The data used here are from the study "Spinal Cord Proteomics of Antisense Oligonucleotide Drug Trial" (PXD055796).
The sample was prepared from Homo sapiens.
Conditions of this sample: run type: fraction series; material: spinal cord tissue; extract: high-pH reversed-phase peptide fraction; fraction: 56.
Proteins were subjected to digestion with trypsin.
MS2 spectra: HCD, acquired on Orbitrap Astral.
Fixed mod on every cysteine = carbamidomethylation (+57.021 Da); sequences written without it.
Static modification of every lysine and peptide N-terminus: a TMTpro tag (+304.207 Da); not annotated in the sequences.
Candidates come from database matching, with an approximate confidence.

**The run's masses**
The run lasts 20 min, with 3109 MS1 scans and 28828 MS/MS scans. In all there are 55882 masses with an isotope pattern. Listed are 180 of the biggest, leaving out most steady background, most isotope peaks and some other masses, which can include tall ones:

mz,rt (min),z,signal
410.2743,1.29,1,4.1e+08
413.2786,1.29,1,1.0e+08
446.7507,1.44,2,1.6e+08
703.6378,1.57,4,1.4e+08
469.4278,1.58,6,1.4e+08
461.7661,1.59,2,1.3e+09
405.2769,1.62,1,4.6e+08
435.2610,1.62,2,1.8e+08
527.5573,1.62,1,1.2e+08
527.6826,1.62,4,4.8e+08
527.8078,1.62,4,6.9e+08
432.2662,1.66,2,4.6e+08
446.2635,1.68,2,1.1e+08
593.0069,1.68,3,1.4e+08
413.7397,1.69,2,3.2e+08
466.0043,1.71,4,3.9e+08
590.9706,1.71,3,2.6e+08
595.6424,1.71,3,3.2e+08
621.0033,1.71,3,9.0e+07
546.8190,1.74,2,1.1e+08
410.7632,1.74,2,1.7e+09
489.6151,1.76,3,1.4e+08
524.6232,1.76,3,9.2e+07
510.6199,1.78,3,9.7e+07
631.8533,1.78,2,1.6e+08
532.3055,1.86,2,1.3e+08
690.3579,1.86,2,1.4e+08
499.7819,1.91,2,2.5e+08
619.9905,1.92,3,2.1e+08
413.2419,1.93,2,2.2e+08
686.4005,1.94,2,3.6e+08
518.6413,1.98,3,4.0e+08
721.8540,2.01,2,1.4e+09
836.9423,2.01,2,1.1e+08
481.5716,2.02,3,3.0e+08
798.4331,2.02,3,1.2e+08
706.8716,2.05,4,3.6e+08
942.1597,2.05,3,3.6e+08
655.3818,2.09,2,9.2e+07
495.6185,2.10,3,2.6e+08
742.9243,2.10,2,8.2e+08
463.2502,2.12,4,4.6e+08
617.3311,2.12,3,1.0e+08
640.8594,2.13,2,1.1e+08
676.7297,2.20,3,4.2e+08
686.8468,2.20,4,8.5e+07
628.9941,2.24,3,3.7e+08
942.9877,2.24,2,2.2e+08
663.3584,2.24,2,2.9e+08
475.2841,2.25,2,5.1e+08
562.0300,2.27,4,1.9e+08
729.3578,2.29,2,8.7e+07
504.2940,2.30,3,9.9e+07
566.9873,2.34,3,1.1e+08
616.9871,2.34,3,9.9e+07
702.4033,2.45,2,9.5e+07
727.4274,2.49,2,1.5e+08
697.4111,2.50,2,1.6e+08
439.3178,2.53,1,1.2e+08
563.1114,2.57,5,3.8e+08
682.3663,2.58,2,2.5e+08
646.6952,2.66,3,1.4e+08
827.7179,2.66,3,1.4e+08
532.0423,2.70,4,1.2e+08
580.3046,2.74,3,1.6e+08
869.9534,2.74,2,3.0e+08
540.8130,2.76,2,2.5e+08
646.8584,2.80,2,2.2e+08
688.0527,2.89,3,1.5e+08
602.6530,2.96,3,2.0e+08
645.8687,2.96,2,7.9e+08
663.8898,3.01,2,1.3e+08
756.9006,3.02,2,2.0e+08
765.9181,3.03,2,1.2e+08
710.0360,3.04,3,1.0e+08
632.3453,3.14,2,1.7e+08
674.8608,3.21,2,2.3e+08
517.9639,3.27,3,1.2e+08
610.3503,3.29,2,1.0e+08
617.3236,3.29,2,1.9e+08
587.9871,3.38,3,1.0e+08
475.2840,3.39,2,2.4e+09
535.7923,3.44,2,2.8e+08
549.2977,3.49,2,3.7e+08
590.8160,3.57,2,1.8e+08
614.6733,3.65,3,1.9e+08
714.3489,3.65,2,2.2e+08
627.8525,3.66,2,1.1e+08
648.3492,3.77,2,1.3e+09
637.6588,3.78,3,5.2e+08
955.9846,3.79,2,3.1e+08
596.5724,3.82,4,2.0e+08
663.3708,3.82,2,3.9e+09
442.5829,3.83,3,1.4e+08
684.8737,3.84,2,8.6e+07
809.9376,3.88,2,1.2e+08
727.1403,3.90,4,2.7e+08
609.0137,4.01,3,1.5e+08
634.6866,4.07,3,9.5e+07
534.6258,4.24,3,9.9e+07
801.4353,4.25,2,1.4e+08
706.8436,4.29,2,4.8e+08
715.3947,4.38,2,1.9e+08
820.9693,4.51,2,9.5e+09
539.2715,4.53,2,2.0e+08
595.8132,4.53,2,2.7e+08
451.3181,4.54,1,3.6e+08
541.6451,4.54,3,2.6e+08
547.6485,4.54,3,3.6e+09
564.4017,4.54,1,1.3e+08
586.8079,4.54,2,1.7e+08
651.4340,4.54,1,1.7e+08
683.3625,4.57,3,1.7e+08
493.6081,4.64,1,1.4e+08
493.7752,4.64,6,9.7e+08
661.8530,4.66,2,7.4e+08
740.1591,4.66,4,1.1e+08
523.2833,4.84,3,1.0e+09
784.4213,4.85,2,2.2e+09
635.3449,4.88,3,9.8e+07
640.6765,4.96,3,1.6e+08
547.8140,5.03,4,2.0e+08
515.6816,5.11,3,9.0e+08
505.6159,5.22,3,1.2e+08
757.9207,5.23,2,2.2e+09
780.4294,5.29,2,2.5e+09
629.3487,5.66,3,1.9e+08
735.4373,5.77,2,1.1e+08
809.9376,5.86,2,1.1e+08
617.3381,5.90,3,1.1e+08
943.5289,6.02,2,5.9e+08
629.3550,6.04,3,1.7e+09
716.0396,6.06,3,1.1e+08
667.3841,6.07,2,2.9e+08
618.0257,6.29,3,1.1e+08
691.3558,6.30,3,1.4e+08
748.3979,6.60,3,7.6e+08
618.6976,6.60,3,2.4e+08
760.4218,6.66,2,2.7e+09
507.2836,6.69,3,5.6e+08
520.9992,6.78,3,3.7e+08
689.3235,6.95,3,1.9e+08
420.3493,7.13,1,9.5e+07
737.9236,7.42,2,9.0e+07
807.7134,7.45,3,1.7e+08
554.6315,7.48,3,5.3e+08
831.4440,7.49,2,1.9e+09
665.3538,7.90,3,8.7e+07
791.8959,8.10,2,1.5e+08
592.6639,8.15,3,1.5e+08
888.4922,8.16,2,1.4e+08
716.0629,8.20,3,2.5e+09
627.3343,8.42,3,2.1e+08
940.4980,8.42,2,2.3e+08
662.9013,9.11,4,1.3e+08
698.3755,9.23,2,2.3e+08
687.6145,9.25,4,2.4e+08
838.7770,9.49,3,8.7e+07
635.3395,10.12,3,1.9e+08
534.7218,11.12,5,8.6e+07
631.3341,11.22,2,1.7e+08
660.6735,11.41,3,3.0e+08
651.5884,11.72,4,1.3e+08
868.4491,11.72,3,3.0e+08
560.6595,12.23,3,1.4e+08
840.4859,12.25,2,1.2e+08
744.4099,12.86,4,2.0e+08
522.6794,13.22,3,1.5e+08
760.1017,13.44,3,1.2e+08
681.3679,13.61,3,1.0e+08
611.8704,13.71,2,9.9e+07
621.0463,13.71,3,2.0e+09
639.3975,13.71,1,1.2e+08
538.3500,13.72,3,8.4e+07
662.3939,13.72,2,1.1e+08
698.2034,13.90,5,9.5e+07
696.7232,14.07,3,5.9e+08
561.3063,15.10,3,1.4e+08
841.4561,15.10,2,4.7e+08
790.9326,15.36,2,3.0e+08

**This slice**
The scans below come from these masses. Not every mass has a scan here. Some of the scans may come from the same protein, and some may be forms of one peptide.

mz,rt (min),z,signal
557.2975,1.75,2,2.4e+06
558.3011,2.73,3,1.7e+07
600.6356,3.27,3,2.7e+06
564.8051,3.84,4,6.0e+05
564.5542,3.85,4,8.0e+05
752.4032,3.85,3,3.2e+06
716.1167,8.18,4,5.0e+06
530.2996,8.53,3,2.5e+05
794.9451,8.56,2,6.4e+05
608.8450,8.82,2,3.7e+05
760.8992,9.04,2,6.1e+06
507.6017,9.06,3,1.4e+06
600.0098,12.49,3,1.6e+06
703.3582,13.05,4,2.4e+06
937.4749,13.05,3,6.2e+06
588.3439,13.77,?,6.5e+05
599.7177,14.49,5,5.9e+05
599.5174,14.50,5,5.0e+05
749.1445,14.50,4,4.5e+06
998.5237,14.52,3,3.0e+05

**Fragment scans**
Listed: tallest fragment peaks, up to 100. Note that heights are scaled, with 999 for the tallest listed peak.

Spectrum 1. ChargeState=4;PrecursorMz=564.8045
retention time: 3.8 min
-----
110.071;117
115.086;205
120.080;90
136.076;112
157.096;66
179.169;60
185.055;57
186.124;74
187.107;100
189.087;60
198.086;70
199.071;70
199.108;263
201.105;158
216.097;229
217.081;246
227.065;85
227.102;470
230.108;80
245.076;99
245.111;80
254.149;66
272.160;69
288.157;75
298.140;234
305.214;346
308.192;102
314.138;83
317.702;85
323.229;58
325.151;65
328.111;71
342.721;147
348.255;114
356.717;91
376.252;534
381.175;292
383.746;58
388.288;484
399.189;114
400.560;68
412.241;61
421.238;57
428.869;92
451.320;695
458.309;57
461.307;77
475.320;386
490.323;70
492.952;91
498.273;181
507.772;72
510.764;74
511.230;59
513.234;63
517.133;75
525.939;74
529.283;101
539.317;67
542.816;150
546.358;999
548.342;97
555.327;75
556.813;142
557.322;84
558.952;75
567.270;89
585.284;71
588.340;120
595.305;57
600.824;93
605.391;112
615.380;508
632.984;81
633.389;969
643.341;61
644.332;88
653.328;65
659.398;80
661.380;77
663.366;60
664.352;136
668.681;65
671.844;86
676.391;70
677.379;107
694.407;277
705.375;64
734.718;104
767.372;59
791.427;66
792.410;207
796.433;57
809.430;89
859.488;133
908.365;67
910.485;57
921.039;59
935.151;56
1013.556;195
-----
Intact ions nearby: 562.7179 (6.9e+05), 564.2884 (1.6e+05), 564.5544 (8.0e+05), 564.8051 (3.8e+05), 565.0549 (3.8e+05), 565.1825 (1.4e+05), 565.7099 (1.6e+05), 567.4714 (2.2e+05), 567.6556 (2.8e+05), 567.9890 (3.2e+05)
Ion assignments: y1 +K (451.32), y3 +EN (694.41), y4 +D (809.43), y5 +T (910.49), b1 +A (376.25), b2 +V (475.32), b3 +A (546.36), b4 +S (633.39), b6 +PE (859.49), y2-NH3 (548.34), y3-H2O (676.39), y3-NH3 (677.38), y4-H2O (791.43), y4-NH3 (792.41), y6-H2O^2 (510.76), b4-H2O (615.38), b8-H2O (1013.56), a1 (348.26), a4 (605.39), ATV-H2O internal (254.15), ATV internal (272.16), TVS internal (288.16), PEA internal (298.14), PEAT internal (399.19), PEATVS internal (585.28), whole tag (305.21)
Potential peptides:
- AVASPEATVSQTDENK selected as M+1	0.99

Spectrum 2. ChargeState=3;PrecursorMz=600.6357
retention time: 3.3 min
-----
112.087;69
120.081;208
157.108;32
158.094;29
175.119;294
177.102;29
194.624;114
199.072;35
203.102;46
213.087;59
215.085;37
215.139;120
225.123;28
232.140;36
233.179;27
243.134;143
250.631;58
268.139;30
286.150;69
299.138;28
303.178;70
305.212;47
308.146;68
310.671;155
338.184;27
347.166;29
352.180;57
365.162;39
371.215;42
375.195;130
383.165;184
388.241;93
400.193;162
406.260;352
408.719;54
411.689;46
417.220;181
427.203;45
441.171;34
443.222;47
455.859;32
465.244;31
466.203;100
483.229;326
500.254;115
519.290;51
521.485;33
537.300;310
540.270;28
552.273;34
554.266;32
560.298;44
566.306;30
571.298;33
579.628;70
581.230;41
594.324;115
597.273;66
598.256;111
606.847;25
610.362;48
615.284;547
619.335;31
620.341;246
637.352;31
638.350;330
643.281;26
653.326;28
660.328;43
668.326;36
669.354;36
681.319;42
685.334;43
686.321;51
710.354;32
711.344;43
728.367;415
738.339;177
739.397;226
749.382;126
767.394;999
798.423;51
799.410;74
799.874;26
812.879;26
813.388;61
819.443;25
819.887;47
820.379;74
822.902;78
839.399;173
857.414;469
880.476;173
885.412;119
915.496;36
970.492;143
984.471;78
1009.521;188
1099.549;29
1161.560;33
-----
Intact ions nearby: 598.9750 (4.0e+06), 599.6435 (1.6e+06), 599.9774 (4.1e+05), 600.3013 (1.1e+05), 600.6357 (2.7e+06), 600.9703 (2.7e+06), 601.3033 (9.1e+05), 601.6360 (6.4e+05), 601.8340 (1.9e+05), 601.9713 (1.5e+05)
Ion assignments: y1 +R (175.12), y3 +GR (388.24), y3^2 (194.62), y6^2 +AED (352.18), y7^2 +L (408.72), y8 +V (915.50), y10^2 +GF (560.30), y12^2 +SE (668.33), b1 +C (465.24), b2 +S (552.27), b3 +E (681.32), b4 +G (738.34), b5 +F (885.41), b6 +V (984.47), b12^2 (813.39), y1-H2O (157.11), y1-NH3 (158.09), y3-NH3 (371.22), y4-H2O^2 (243.13), y5-NH3 (615.28), y5-NH3^2 (308.15), y6-H2O (685.33), y6-NH3 (686.32), y7-H2O (798.42), y7-NH3 (799.41), a3 (653.33), a5 (857.41), immonium R-NH3 (112.09), immonium F (120.08), whole tag (305.21)
Potential peptides:
- CSEGFVLAEDGRR	0.99

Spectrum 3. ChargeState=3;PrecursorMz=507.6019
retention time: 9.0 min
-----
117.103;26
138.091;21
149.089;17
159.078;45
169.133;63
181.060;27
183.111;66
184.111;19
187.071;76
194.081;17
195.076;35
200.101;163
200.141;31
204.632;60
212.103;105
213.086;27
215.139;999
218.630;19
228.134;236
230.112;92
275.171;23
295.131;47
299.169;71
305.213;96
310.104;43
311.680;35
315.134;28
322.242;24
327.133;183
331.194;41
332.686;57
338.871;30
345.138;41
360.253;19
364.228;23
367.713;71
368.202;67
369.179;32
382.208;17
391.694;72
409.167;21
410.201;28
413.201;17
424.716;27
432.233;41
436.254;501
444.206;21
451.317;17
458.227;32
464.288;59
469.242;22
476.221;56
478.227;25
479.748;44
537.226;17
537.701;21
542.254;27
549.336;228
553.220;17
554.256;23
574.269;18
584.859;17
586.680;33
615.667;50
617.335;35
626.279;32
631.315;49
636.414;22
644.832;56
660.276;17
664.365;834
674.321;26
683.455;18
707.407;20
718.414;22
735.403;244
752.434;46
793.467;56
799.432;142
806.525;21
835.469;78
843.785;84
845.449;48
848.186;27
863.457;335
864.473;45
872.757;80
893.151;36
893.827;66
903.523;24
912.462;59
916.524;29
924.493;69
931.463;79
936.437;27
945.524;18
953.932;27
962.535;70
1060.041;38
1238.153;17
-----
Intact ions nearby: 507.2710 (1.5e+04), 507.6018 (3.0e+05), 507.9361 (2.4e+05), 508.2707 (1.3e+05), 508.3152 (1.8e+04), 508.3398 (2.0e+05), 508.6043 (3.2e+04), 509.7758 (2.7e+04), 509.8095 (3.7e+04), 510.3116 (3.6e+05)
Ion assignments: y2 +PV (215.14), b1 +M (436.25), b2 +L (549.34), b3 +D (664.37), b4 +A (735.40), b5 +Q (863.46), b6 +V (962.54), y4-H2O (413.20), b5-H2O (845.45), a4 (707.41), a5 (835.47), DA internal (187.07), AQ internal (200.10), QV-CO internal (200.14), QT-H2O internal (212.10), DP internal (213.09), QV internal (228.13), QT internal (230.11), AQV internal (299.17), QTD internal (345.14), VQTD internal (444.21), whole tag (305.21)
Potential peptides:
- MLDAQVQTDPV	0.99

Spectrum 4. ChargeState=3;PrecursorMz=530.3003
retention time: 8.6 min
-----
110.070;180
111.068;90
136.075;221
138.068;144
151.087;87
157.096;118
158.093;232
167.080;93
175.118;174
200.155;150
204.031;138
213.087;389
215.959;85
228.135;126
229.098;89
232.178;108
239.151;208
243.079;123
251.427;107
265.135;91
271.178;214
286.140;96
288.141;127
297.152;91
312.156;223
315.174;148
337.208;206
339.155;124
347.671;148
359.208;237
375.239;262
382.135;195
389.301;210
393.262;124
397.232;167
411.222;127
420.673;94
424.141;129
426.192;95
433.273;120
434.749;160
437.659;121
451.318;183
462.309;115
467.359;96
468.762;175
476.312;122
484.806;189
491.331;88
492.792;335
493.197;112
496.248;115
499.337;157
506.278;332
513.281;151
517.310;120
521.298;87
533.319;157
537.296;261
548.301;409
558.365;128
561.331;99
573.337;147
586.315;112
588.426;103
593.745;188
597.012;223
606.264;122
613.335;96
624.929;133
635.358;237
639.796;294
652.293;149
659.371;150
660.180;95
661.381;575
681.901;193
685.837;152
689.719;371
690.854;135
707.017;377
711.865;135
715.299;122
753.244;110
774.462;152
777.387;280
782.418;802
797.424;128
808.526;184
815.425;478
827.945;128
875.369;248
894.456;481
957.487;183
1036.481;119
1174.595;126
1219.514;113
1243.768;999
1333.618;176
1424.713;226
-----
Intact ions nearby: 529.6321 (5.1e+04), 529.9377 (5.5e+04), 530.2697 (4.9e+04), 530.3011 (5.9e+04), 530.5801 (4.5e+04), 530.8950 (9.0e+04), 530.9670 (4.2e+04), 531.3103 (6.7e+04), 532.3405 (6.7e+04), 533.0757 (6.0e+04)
Ion assignments: y1 +R (175.12), y3 +IS (375.24), y7 (815.43), y9^2 +II (521.30), b1 +Q (433.27), b2 +D (548.30), b3 +I (661.38), b4 +I (774.46), y1-NH3 (158.09), y5-NH3 (586.32), y7-H2O (797.42)
Potential peptides:
- QDIIPDVEISR	0.90

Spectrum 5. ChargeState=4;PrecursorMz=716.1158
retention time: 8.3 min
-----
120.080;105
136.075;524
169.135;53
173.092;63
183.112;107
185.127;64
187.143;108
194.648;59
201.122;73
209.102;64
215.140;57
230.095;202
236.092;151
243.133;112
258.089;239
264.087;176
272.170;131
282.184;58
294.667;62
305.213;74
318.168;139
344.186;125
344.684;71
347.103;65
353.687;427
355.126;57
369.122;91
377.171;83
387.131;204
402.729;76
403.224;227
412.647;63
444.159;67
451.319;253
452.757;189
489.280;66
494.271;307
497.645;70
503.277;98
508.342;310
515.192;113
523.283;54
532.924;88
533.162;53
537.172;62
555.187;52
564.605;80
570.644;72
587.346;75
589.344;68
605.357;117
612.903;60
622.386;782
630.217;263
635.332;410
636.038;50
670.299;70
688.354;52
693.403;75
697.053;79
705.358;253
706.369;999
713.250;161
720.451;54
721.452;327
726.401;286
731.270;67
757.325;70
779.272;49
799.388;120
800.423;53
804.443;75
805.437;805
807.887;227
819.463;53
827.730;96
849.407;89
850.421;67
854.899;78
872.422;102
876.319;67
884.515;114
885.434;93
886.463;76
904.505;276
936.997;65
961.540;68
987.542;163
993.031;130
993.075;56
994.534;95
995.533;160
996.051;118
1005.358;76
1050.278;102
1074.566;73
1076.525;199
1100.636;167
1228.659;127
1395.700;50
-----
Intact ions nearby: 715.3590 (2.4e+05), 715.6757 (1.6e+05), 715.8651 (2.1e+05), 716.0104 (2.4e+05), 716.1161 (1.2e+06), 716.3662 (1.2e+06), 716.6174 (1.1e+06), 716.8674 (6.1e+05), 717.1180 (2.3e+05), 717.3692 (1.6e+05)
Ion assignments: y1 +K (451.32), y2 +G (508.34), y3 +N (622.39), y4 +V (721.45), y5 +Y (884.52), y9 (1228.66), y12^2 +PCE (807.89), b4 (635.33), b5 +A (706.37), b6 +V (805.44), b7 +V (904.51), y3-NH3 (605.36), b5-H2O (688.35), b8-H2O (987.54), b9-H2O (1100.64), VT-H2O internal (183.11), TL-CO internal (187.14), VT internal (201.12), TL internal (215.14), PC-CO internal (230.10), LE internal (243.13), PC internal (258.09), CEG internal (347.10), EPC-H2O internal (369.12), EPC internal (387.13), PCEGA internal (515.19), PCEGAD internal (630.22), immonium Y (136.08), whole tag (305.21)
Potential peptides:
- GGSEAVVTLEPCEGADTYVNGK	0.99

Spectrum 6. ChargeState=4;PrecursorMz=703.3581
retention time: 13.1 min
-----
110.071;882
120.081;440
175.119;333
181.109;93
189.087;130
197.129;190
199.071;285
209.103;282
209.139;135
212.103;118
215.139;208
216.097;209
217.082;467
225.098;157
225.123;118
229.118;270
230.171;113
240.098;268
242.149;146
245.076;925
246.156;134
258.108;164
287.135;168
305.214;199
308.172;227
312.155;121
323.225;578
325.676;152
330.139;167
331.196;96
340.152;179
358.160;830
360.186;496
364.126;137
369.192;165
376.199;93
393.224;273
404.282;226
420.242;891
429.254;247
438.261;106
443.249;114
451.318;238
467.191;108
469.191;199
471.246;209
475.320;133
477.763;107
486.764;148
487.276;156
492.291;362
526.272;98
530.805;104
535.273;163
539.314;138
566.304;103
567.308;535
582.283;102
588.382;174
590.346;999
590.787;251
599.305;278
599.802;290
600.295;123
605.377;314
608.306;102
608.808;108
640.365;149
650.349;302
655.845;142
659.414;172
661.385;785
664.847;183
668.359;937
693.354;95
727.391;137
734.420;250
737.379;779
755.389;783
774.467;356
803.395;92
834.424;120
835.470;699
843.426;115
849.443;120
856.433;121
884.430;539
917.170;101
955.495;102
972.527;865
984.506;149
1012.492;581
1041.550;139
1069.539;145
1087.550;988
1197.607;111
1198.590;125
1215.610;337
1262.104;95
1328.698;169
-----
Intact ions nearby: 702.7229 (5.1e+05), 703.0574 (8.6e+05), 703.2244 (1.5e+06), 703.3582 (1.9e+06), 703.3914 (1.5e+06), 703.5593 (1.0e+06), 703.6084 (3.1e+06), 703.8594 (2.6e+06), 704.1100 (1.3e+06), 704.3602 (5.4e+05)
Ion assignments: y1 +R (175.12), y2 +A (246.16), y3 +F (393.22), y4 +V (492.29), y5 +I (605.38), y6 +E (734.42), y7 +T (835.47), y8 +H (972.53), y8^2 (486.76), y9 +N[+0.9840] (1087.55), y10 +Q (1215.61), y10^2 (608.31), y11 +L (1328.70), y11^2 (664.85), y14^2 +DEI (843.43), b1 +D (420.24), b2 +F (567.31), b3 +T (668.36), b4 +S (755.39), b5 +E (884.43), b6 +Q (1012.49), y3-NH3 (376.20), y8-NH3 (955.50), y8-H2O^2 (477.76), y9-H2O (1069.54), y9-H2O^2 (535.27), y10-H2O (1197.61), y10-NH3 (1198.59), y10-H2O^2 (599.31), y10-NH3^2 (599.80), y11-H2O^2 (655.85), y14-H2O^2 (834.42), b3-H2O (650.35), b4-H2O (737.38), a2 (539.31), a3 (640.37), a4 (727.39), a5 (856.43), TS internal (189.09), SE-H2O internal (199.07), SE internal (217.08), ID internal (229.12), EQ-H2O internal (240.10), QI internal (242.15), DE internal (245.08), EQ internal (258.11), IDE-H2O internal (340.15), IDE internal (358.16), TEIV internal (443.25), IDEI internal (471.25), immonium H (110.07), immonium F (120.08), whole tag (305.21), y10^2+i (608.81)
Potential peptides:
- DFTSEQIDEILQN[+0.9840]HTEIVFAR	0.98

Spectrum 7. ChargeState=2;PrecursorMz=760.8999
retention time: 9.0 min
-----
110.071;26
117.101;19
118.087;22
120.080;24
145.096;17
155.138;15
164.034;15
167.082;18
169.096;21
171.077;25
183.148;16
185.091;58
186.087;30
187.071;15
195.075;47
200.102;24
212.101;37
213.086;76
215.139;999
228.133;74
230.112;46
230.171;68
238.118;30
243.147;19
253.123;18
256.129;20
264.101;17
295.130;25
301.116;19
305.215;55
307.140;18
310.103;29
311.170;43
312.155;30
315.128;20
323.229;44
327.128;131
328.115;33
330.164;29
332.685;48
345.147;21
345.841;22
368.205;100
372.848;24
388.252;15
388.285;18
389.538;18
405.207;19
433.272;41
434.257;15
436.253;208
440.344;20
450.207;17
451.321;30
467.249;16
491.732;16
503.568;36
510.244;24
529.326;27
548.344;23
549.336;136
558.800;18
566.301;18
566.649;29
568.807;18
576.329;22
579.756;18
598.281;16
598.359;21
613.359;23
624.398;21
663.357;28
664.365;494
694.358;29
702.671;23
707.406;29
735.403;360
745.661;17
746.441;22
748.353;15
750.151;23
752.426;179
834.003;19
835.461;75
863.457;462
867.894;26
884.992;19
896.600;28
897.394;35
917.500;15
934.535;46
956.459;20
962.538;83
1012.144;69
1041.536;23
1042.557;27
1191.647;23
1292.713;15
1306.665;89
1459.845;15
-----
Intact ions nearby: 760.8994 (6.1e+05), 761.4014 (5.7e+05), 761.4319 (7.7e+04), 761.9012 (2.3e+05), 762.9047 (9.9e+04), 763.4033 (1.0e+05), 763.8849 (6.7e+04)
The same neutral mass as scan 3, at another charge and at about the same time. The peaks in common include scan 3's b1, b2, b3, b4, b5, b6 and y2.
Ion assignments: y1 +V (118.09), y2 +P (215.14), y3 +D (330.16), b1 +M (436.25), b2 +L (549.34), b3 +D (664.37), b4 +A (735.40), b5 +Q (863.46), b6 +V (962.54), b8 +QT (1191.65), b9 +D (1306.67), y3-H2O (312.16), a4 (707.41), a5 (835.46), a6 (934.54), DP-CO internal (185.09), DA internal (187.07), AQ internal (200.10), QT-H2O internal (212.10), DP internal (213.09), QV internal (228.13), QT internal (230.11), DAQ internal (315.13), whole tag (305.22)
Potential peptides:
- MLDAQVQTDPV	0.99

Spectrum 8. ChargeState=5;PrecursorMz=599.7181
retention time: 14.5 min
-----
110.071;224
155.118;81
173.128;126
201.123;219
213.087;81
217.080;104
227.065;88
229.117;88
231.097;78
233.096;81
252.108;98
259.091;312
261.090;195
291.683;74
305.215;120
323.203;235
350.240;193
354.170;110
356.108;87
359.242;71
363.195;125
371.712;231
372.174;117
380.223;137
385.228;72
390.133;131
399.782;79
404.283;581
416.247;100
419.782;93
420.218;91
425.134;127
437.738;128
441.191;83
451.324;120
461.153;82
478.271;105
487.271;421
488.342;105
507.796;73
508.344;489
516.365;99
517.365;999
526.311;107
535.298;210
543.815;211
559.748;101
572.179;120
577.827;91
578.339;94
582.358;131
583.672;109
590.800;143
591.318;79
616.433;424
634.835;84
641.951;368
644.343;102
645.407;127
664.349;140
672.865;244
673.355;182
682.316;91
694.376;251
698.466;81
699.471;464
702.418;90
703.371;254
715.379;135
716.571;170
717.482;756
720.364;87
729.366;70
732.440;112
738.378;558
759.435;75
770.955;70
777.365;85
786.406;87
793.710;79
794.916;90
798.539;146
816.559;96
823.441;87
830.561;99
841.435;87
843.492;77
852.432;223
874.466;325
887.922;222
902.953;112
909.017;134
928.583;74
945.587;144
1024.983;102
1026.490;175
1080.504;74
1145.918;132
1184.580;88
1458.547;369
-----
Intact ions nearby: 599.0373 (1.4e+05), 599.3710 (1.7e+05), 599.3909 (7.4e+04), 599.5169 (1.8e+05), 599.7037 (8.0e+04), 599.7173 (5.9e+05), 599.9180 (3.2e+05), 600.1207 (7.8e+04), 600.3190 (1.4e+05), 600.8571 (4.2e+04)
Ion assignments: y1 +K (451.32), y2 +G (508.34), y3 +H (645.41), y3^2 (323.20), y4 +N (759.44), y4^2 (380.22), y5 +D (874.47), y5^2 (437.74), y6^2 +V (487.27), y7^2 +L (543.82), y9^2 +EE (672.87), y10^2 +M (738.38), y11^2 +I (794.92), y13^2 +DT (902.95), y15^2 +ED (1024.98), b1 +V (404.28), b2 +L (517.37), b3 +V (616.43), b4 +T (717.48), b5 +V (816.56), b6 +E (945.59), y4-NH3^2 (371.71), y6-H2O^2 (478.27), y7-NH3^2 (535.30), y9-NH3^2 (664.35), y10-H2O^2 (729.37), y11-NH3^2 (786.41), y16-H2O^2 (1080.50), b4-H2O (699.47), b5-H2O (798.54), VT-CO internal (173.13), VT internal (201.12), DT internal (217.08), VE internal (229.12), EE-CO internal (231.10), ME-CO internal (233.10), NH internal (252.11), EE internal (259.09), ME internal (261.09), EEL internal (372.17), MEE internal (390.13), EDDT internal (461.15), immonium H (110.07), whole tag (305.22)
Potential peptides:
- VLVTVEEDDTIMEELVDNHGK selected as M+1	0.99

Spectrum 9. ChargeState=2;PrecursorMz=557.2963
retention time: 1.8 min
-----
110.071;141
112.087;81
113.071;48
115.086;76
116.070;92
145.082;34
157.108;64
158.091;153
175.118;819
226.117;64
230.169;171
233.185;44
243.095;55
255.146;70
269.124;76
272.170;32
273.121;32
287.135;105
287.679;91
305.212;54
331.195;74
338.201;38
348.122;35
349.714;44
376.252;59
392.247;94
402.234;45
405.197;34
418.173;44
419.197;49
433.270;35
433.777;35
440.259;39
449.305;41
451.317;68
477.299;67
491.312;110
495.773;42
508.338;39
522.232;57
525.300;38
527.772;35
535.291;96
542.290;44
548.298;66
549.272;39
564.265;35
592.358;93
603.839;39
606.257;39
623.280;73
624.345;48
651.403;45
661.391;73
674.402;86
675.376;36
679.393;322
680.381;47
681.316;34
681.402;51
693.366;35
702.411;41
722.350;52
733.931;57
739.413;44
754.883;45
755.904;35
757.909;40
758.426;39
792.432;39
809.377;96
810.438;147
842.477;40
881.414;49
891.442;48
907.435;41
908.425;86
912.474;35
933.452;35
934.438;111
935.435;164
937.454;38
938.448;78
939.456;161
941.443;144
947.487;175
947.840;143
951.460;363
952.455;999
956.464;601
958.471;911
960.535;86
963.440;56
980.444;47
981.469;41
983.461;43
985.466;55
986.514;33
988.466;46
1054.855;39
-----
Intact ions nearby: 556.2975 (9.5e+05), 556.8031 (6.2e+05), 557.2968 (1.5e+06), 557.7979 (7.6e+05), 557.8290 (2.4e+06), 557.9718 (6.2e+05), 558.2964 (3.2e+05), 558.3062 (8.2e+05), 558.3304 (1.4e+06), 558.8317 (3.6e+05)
Ion assignments: y1 +R (175.12), y4 +SME (522.23), y5 +T (623.28), y6 +V (722.35), b1 +S (392.25), b2 +V (491.31), b3 +T (592.36), b4 +S (679.39), b5 +M (810.44), y1-H2O (157.11), y1-NH3 (158.09), y2-NH3 (287.14), y3-NH3 (418.17), y5-NH3 (606.26), b4-H2O (661.39), b5-H2O (792.43), a4 (651.40), p-H2O^2 (548.30), SME internal (348.12), VTSM internal (419.20), immonium R-NH3 (112.09), whole tag (305.21)
Potential peptides:
- SVTSMER	0.99

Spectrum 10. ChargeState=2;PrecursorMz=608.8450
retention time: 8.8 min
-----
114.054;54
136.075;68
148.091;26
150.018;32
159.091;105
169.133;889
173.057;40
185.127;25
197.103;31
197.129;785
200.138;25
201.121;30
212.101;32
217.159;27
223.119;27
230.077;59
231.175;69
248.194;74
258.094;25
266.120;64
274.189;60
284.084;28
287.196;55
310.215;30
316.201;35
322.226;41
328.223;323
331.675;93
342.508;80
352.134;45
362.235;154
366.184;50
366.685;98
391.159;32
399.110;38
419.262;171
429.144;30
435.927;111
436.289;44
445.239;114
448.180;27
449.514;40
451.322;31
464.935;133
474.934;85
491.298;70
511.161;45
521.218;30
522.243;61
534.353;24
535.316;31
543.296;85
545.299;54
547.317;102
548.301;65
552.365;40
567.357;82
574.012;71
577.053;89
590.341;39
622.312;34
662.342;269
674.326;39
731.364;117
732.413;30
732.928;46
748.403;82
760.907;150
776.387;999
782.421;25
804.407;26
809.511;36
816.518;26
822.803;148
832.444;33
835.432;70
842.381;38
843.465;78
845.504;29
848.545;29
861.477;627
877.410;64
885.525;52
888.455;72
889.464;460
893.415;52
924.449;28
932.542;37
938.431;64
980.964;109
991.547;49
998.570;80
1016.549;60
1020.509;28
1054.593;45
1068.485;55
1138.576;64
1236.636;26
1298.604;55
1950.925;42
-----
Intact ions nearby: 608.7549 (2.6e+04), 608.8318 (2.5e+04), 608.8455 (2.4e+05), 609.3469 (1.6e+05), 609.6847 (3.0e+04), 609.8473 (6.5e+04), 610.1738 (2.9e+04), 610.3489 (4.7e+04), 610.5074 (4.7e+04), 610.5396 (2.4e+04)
Ion assignments: y3 +PVL (328.22), b1 +G (362.24), b2 +G (419.26), b3 +Q (547.32), b4 +D (662.34), b5 +N (776.39), b6 +I (889.46), a6 (861.48)
Potential peptides:
- GGQDNIPVL	0.99

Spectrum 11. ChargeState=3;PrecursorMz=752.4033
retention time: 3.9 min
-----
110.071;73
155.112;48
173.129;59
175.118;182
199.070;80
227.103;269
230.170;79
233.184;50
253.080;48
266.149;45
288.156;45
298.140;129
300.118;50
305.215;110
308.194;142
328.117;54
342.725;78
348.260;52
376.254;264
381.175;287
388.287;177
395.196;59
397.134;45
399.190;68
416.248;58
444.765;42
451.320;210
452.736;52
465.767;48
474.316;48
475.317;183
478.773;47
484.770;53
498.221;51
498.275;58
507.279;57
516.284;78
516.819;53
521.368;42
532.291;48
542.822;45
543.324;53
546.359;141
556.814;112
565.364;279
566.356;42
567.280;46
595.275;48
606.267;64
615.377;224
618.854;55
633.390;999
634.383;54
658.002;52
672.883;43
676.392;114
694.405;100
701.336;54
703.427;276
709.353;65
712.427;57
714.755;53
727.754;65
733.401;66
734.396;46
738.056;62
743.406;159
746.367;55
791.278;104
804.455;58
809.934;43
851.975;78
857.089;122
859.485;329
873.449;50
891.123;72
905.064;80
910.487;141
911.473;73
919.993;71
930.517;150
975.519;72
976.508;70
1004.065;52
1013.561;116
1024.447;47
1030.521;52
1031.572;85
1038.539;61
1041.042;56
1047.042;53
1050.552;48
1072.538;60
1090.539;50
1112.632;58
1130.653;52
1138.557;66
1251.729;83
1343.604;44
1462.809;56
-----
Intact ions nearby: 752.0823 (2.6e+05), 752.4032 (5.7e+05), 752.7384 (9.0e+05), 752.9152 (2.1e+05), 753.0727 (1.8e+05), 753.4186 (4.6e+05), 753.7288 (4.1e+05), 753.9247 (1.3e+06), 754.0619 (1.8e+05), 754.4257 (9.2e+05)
Ion assignments: y1 +K (451.32), y2 +N (565.36), y3 +E (694.41), y5 +TD (910.49), y6 +Q (1038.54), b1 +A (376.25), b2 +V (475.32), b3 +A (546.36), b4 +S (633.39), b6 +PE (859.49), b7 +A (930.52), b8 +T (1031.57), y3-H2O (676.39), b4-H2O (615.38), b5-H2O (712.43), b8-H2O (1013.56), b9-H2O (1112.63), a1 (348.26), TVS internal (288.16), PEA internal (298.14), PEAT internal (399.19), whole tag (305.22)
Potential peptides:
- AVASPEATVSQTDENK	0.99

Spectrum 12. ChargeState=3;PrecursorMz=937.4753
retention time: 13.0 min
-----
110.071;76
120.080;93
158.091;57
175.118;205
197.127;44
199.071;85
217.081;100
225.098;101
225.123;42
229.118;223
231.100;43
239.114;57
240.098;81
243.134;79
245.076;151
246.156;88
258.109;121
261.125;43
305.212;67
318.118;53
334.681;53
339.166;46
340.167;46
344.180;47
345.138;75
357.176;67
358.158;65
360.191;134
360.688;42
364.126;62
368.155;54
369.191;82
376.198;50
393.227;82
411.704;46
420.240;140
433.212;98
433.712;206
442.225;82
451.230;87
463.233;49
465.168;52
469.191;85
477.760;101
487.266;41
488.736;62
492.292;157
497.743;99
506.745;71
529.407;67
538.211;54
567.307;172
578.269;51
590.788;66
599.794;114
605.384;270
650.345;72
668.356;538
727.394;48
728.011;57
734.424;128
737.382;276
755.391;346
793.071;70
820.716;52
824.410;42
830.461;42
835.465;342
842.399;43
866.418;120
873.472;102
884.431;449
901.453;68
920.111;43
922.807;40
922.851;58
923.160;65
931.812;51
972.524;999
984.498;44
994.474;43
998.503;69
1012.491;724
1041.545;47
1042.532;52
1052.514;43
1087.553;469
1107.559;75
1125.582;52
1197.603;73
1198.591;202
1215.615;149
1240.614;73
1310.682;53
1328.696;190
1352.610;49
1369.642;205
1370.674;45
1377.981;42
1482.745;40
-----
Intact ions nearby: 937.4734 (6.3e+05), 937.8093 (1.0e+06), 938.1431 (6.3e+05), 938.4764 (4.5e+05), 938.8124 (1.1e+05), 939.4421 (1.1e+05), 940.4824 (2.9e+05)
The same neutral mass as scan 6, at another charge and at about the same time. Shared peaks include scan 6's y4, y5, y6, y7, y8, y9, y10 and y11.
Ion assignments: y1 +R (175.12), y2 +A (246.16), y3 +F (393.23), y4 +V (492.29), y5 +I (605.38), y6 +E (734.42), y7 +T (835.47), y8 +H (972.52), y9 +N[+0.9840] (1087.55), y10 +Q (1215.62), y11 +L (1328.70), b1 +D (420.24), b2 +F (567.31), b3 +T (668.36), b4 +S (755.39), b5 +E (884.43), b6 +Q (1012.49), b7 +I (1125.58), b8 +D (1240.61), b9 +E (1369.64), b10 +I (1482.75), y1-NH3 (158.09), y3-NH3 (376.20), y8-H2O^2 (477.76), y10-H2O (1197.60), y10-NH3 (1198.59), y10-NH3^2 (599.79), y11-H2O (1310.68), b3-H2O (650.35), b4-H2O (737.38), b5-H2O (866.42), b6-H2O (994.47), b7-H2O (1107.56), b9-NH3 (1352.61), a4 (727.39), a6 (984.50), p-NH3^3 (931.81), SE-H2O internal (199.07), SE internal (217.08), EI-H2O internal (225.12), ID internal (229.12), TE internal (231.10), HT internal (239.11), EQ-H2O internal (240.10), EI internal (243.13), DE internal (245.08), EQ internal (258.11), TEI internal (344.18), SEQ internal (345.14), QID internal (357.18), IDE internal (358.16), HTE internal (368.16), immonium H (110.07), immonium F (120.08), whole tag (305.21)
Potential peptides:
- DFTSEQIDEILQN[+0.9840]HTEIVFAR	0.90

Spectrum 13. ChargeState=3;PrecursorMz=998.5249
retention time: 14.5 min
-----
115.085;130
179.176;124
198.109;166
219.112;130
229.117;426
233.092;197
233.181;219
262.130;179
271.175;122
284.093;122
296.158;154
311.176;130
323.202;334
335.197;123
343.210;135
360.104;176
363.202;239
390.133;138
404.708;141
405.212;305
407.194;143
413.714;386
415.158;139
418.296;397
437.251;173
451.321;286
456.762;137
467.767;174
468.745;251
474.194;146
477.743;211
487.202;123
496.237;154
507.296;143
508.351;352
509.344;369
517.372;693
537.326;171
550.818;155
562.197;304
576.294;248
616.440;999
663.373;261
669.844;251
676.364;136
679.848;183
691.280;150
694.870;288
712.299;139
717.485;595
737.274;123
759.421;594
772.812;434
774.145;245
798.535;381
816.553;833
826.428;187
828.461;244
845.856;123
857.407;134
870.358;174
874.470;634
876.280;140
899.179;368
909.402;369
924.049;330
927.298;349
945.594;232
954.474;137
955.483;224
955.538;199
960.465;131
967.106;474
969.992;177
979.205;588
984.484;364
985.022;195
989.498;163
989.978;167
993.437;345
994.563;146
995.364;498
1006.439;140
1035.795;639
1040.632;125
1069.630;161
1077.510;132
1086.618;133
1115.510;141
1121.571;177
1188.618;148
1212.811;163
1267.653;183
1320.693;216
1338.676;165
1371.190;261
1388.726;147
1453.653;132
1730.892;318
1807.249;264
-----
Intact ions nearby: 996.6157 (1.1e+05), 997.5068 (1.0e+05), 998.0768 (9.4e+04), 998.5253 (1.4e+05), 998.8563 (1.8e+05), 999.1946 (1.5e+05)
Ion assignments: y1 +K (451.32), y2 +G (508.35), y3^2 +H (323.20), y5 +DN (874.47), y7 +LV (1086.62), y14^2 (960.47), b2 +VL (517.37), b3 +V (616.44), b4 +T (717.49), b5 +V (816.55), b6 +E (945.59), y6-H2O (955.54), b5-H2O (798.54), EDD internal (360.10), MEE internal (390.13)
Potential peptides:
- VLVTVEEDDTIMEELVDNHGK	0.98

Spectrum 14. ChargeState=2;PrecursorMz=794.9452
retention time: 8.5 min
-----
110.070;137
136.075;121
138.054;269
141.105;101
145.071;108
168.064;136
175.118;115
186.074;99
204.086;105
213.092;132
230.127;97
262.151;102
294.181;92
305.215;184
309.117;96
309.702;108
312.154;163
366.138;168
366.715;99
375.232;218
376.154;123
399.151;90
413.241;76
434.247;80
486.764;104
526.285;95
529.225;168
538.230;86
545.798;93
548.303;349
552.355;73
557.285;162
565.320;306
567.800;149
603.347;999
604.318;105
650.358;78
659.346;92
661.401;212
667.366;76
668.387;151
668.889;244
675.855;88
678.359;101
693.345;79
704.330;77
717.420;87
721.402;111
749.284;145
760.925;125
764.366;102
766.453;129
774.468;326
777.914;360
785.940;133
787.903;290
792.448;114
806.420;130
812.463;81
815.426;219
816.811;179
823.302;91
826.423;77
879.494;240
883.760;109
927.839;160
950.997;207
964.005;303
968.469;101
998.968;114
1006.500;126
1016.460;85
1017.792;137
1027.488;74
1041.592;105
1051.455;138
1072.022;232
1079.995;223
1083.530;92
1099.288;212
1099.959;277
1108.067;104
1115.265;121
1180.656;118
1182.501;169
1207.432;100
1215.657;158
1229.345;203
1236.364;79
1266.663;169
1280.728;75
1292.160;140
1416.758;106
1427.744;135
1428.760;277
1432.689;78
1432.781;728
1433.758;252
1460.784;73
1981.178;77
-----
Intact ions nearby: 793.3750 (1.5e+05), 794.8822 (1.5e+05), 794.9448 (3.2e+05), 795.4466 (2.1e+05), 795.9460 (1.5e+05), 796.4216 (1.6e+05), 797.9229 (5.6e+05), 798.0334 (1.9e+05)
The same neutral mass as scan 4, in a different charge state and at about the same time. Shared peaks include that scan's b2, b4, y1, y3 and y7.
Ion assignments: y1 +R (175.12), y2 +S (262.15), y3 +I (375.23), y5 +VE (603.35), y7 +PD (815.43), y9 +II (1041.59), b2 +QD (548.30), b4 +II (774.47), p-H2O^2 (785.94), whole tag (305.22)
Potential peptides:
- QDIIPDVEISR	0.99

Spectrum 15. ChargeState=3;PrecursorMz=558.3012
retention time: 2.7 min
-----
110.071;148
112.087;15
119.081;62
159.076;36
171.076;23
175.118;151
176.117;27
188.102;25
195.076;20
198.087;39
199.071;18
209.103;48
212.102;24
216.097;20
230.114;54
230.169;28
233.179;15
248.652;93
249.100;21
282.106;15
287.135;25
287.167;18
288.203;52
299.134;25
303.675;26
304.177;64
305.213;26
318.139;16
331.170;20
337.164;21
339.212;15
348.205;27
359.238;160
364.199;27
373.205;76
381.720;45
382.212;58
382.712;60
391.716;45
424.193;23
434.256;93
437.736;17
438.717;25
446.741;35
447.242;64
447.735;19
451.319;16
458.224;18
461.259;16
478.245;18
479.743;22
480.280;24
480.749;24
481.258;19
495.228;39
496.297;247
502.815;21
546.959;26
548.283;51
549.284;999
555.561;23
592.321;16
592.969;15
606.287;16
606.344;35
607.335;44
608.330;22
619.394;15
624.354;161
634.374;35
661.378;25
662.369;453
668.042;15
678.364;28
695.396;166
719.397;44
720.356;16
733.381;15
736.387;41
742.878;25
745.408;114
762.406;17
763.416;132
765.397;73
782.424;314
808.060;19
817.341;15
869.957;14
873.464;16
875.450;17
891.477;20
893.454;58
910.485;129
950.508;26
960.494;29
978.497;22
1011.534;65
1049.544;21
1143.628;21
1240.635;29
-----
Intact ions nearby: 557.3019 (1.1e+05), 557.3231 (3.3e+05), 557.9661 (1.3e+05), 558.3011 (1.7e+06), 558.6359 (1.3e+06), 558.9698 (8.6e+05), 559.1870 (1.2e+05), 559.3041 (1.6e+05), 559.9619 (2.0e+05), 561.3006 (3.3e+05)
Ion assignments: y1 +R (175.12), y2 +L (288.20), y3 +A (359.24), y4 +H (496.30), y4^2 (248.65), y5 +Q (624.35), y6 +A (695.40), y6^2 (348.21), y7 +S (782.42), y7^2 (391.72), y8 +Q (910.49), y9 +T (1011.53), b1 +E (434.26), b2 +D (549.28), b3 +I (662.37), b4 +T (763.42), b5 +Q (891.48), b6 +S (978.50), b7 +A (1049.54), y5-NH3 (607.34), y6-NH3 (678.36), y7-NH3 (765.40), y7-H2O^2 (382.71), y8-NH3 (893.45), y8-H2O^2 (446.74), b4-H2O (745.41), b5-H2O (873.46), b6-H2O (960.49), a3 (634.37), a6 (950.51), SA internal (159.08), QS-CO internal (188.10), QS-H2O internal (198.09), HA internal (209.10), TQ-H2O internal (212.10), QS internal (216.10), TQ internal (230.11), QSA internal (287.14), AQH internal (337.16), SAQH internal (424.19), DITQ internal (458.22), immonium H (110.07), immonium R-NH3 (112.09), whole tag (305.21)
Potential peptides:
- EDITQSAQHALR	0.99

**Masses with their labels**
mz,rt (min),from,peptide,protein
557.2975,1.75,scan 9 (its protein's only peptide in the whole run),SVTSMER,FER (rests on one peptide)
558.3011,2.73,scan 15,EDITQSAQHALR,ILF3
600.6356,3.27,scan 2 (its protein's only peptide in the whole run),CSEGFVLAEDGRR,MATN2 (rests on one peptide)
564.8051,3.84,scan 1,AVASPEATVSQTDENK selected as M+1,WASHC2A (or a close relative)
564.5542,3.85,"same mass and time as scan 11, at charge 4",AVASPEATVSQTDENK,WASHC2A (or a close relative)
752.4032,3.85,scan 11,AVASPEATVSQTDENK,WASHC2A (or a close relative)
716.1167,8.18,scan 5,GGSEAVVTLEPCEGADTYVNGK,KIF1A
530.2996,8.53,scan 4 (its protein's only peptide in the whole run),QDIIPDVEISR,MADD (rests on one peptide)
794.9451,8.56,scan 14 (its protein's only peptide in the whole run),QDIIPDVEISR,MADD (rests on one peptide)
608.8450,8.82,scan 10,GGQDNIPVL,ATP1A3
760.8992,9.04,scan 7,MLDAQVQTDPV,BCAS1
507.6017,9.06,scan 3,MLDAQVQTDPV,BCAS1
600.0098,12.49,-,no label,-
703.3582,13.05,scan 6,DFTSEQIDEILQN[+0.9840]HTEIVFAR,ATP1A3
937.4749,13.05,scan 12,DFTSEQIDEILQN[+0.9840]HTEIVFAR,ATP1A3
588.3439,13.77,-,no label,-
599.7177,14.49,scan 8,VLVTVEEDDTIMEELVDNHGK selected as M+1,NANS
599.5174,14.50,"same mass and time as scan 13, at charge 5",VLVTVEEDDTIMEELVDNHGK,NANS
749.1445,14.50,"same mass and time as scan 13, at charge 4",VLVTVEEDDTIMEELVDNHGK,NANS
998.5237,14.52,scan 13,VLVTVEEDDTIMEELVDNHGK,NANS

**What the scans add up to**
- Scans 6, 10 and 12: 2 peptides of Sodium/potassium-transporting ATPase subunit alpha-3 (ATP1A3, P13637). These scans cover residues 425-433 and 662-682 of its 1013 residues.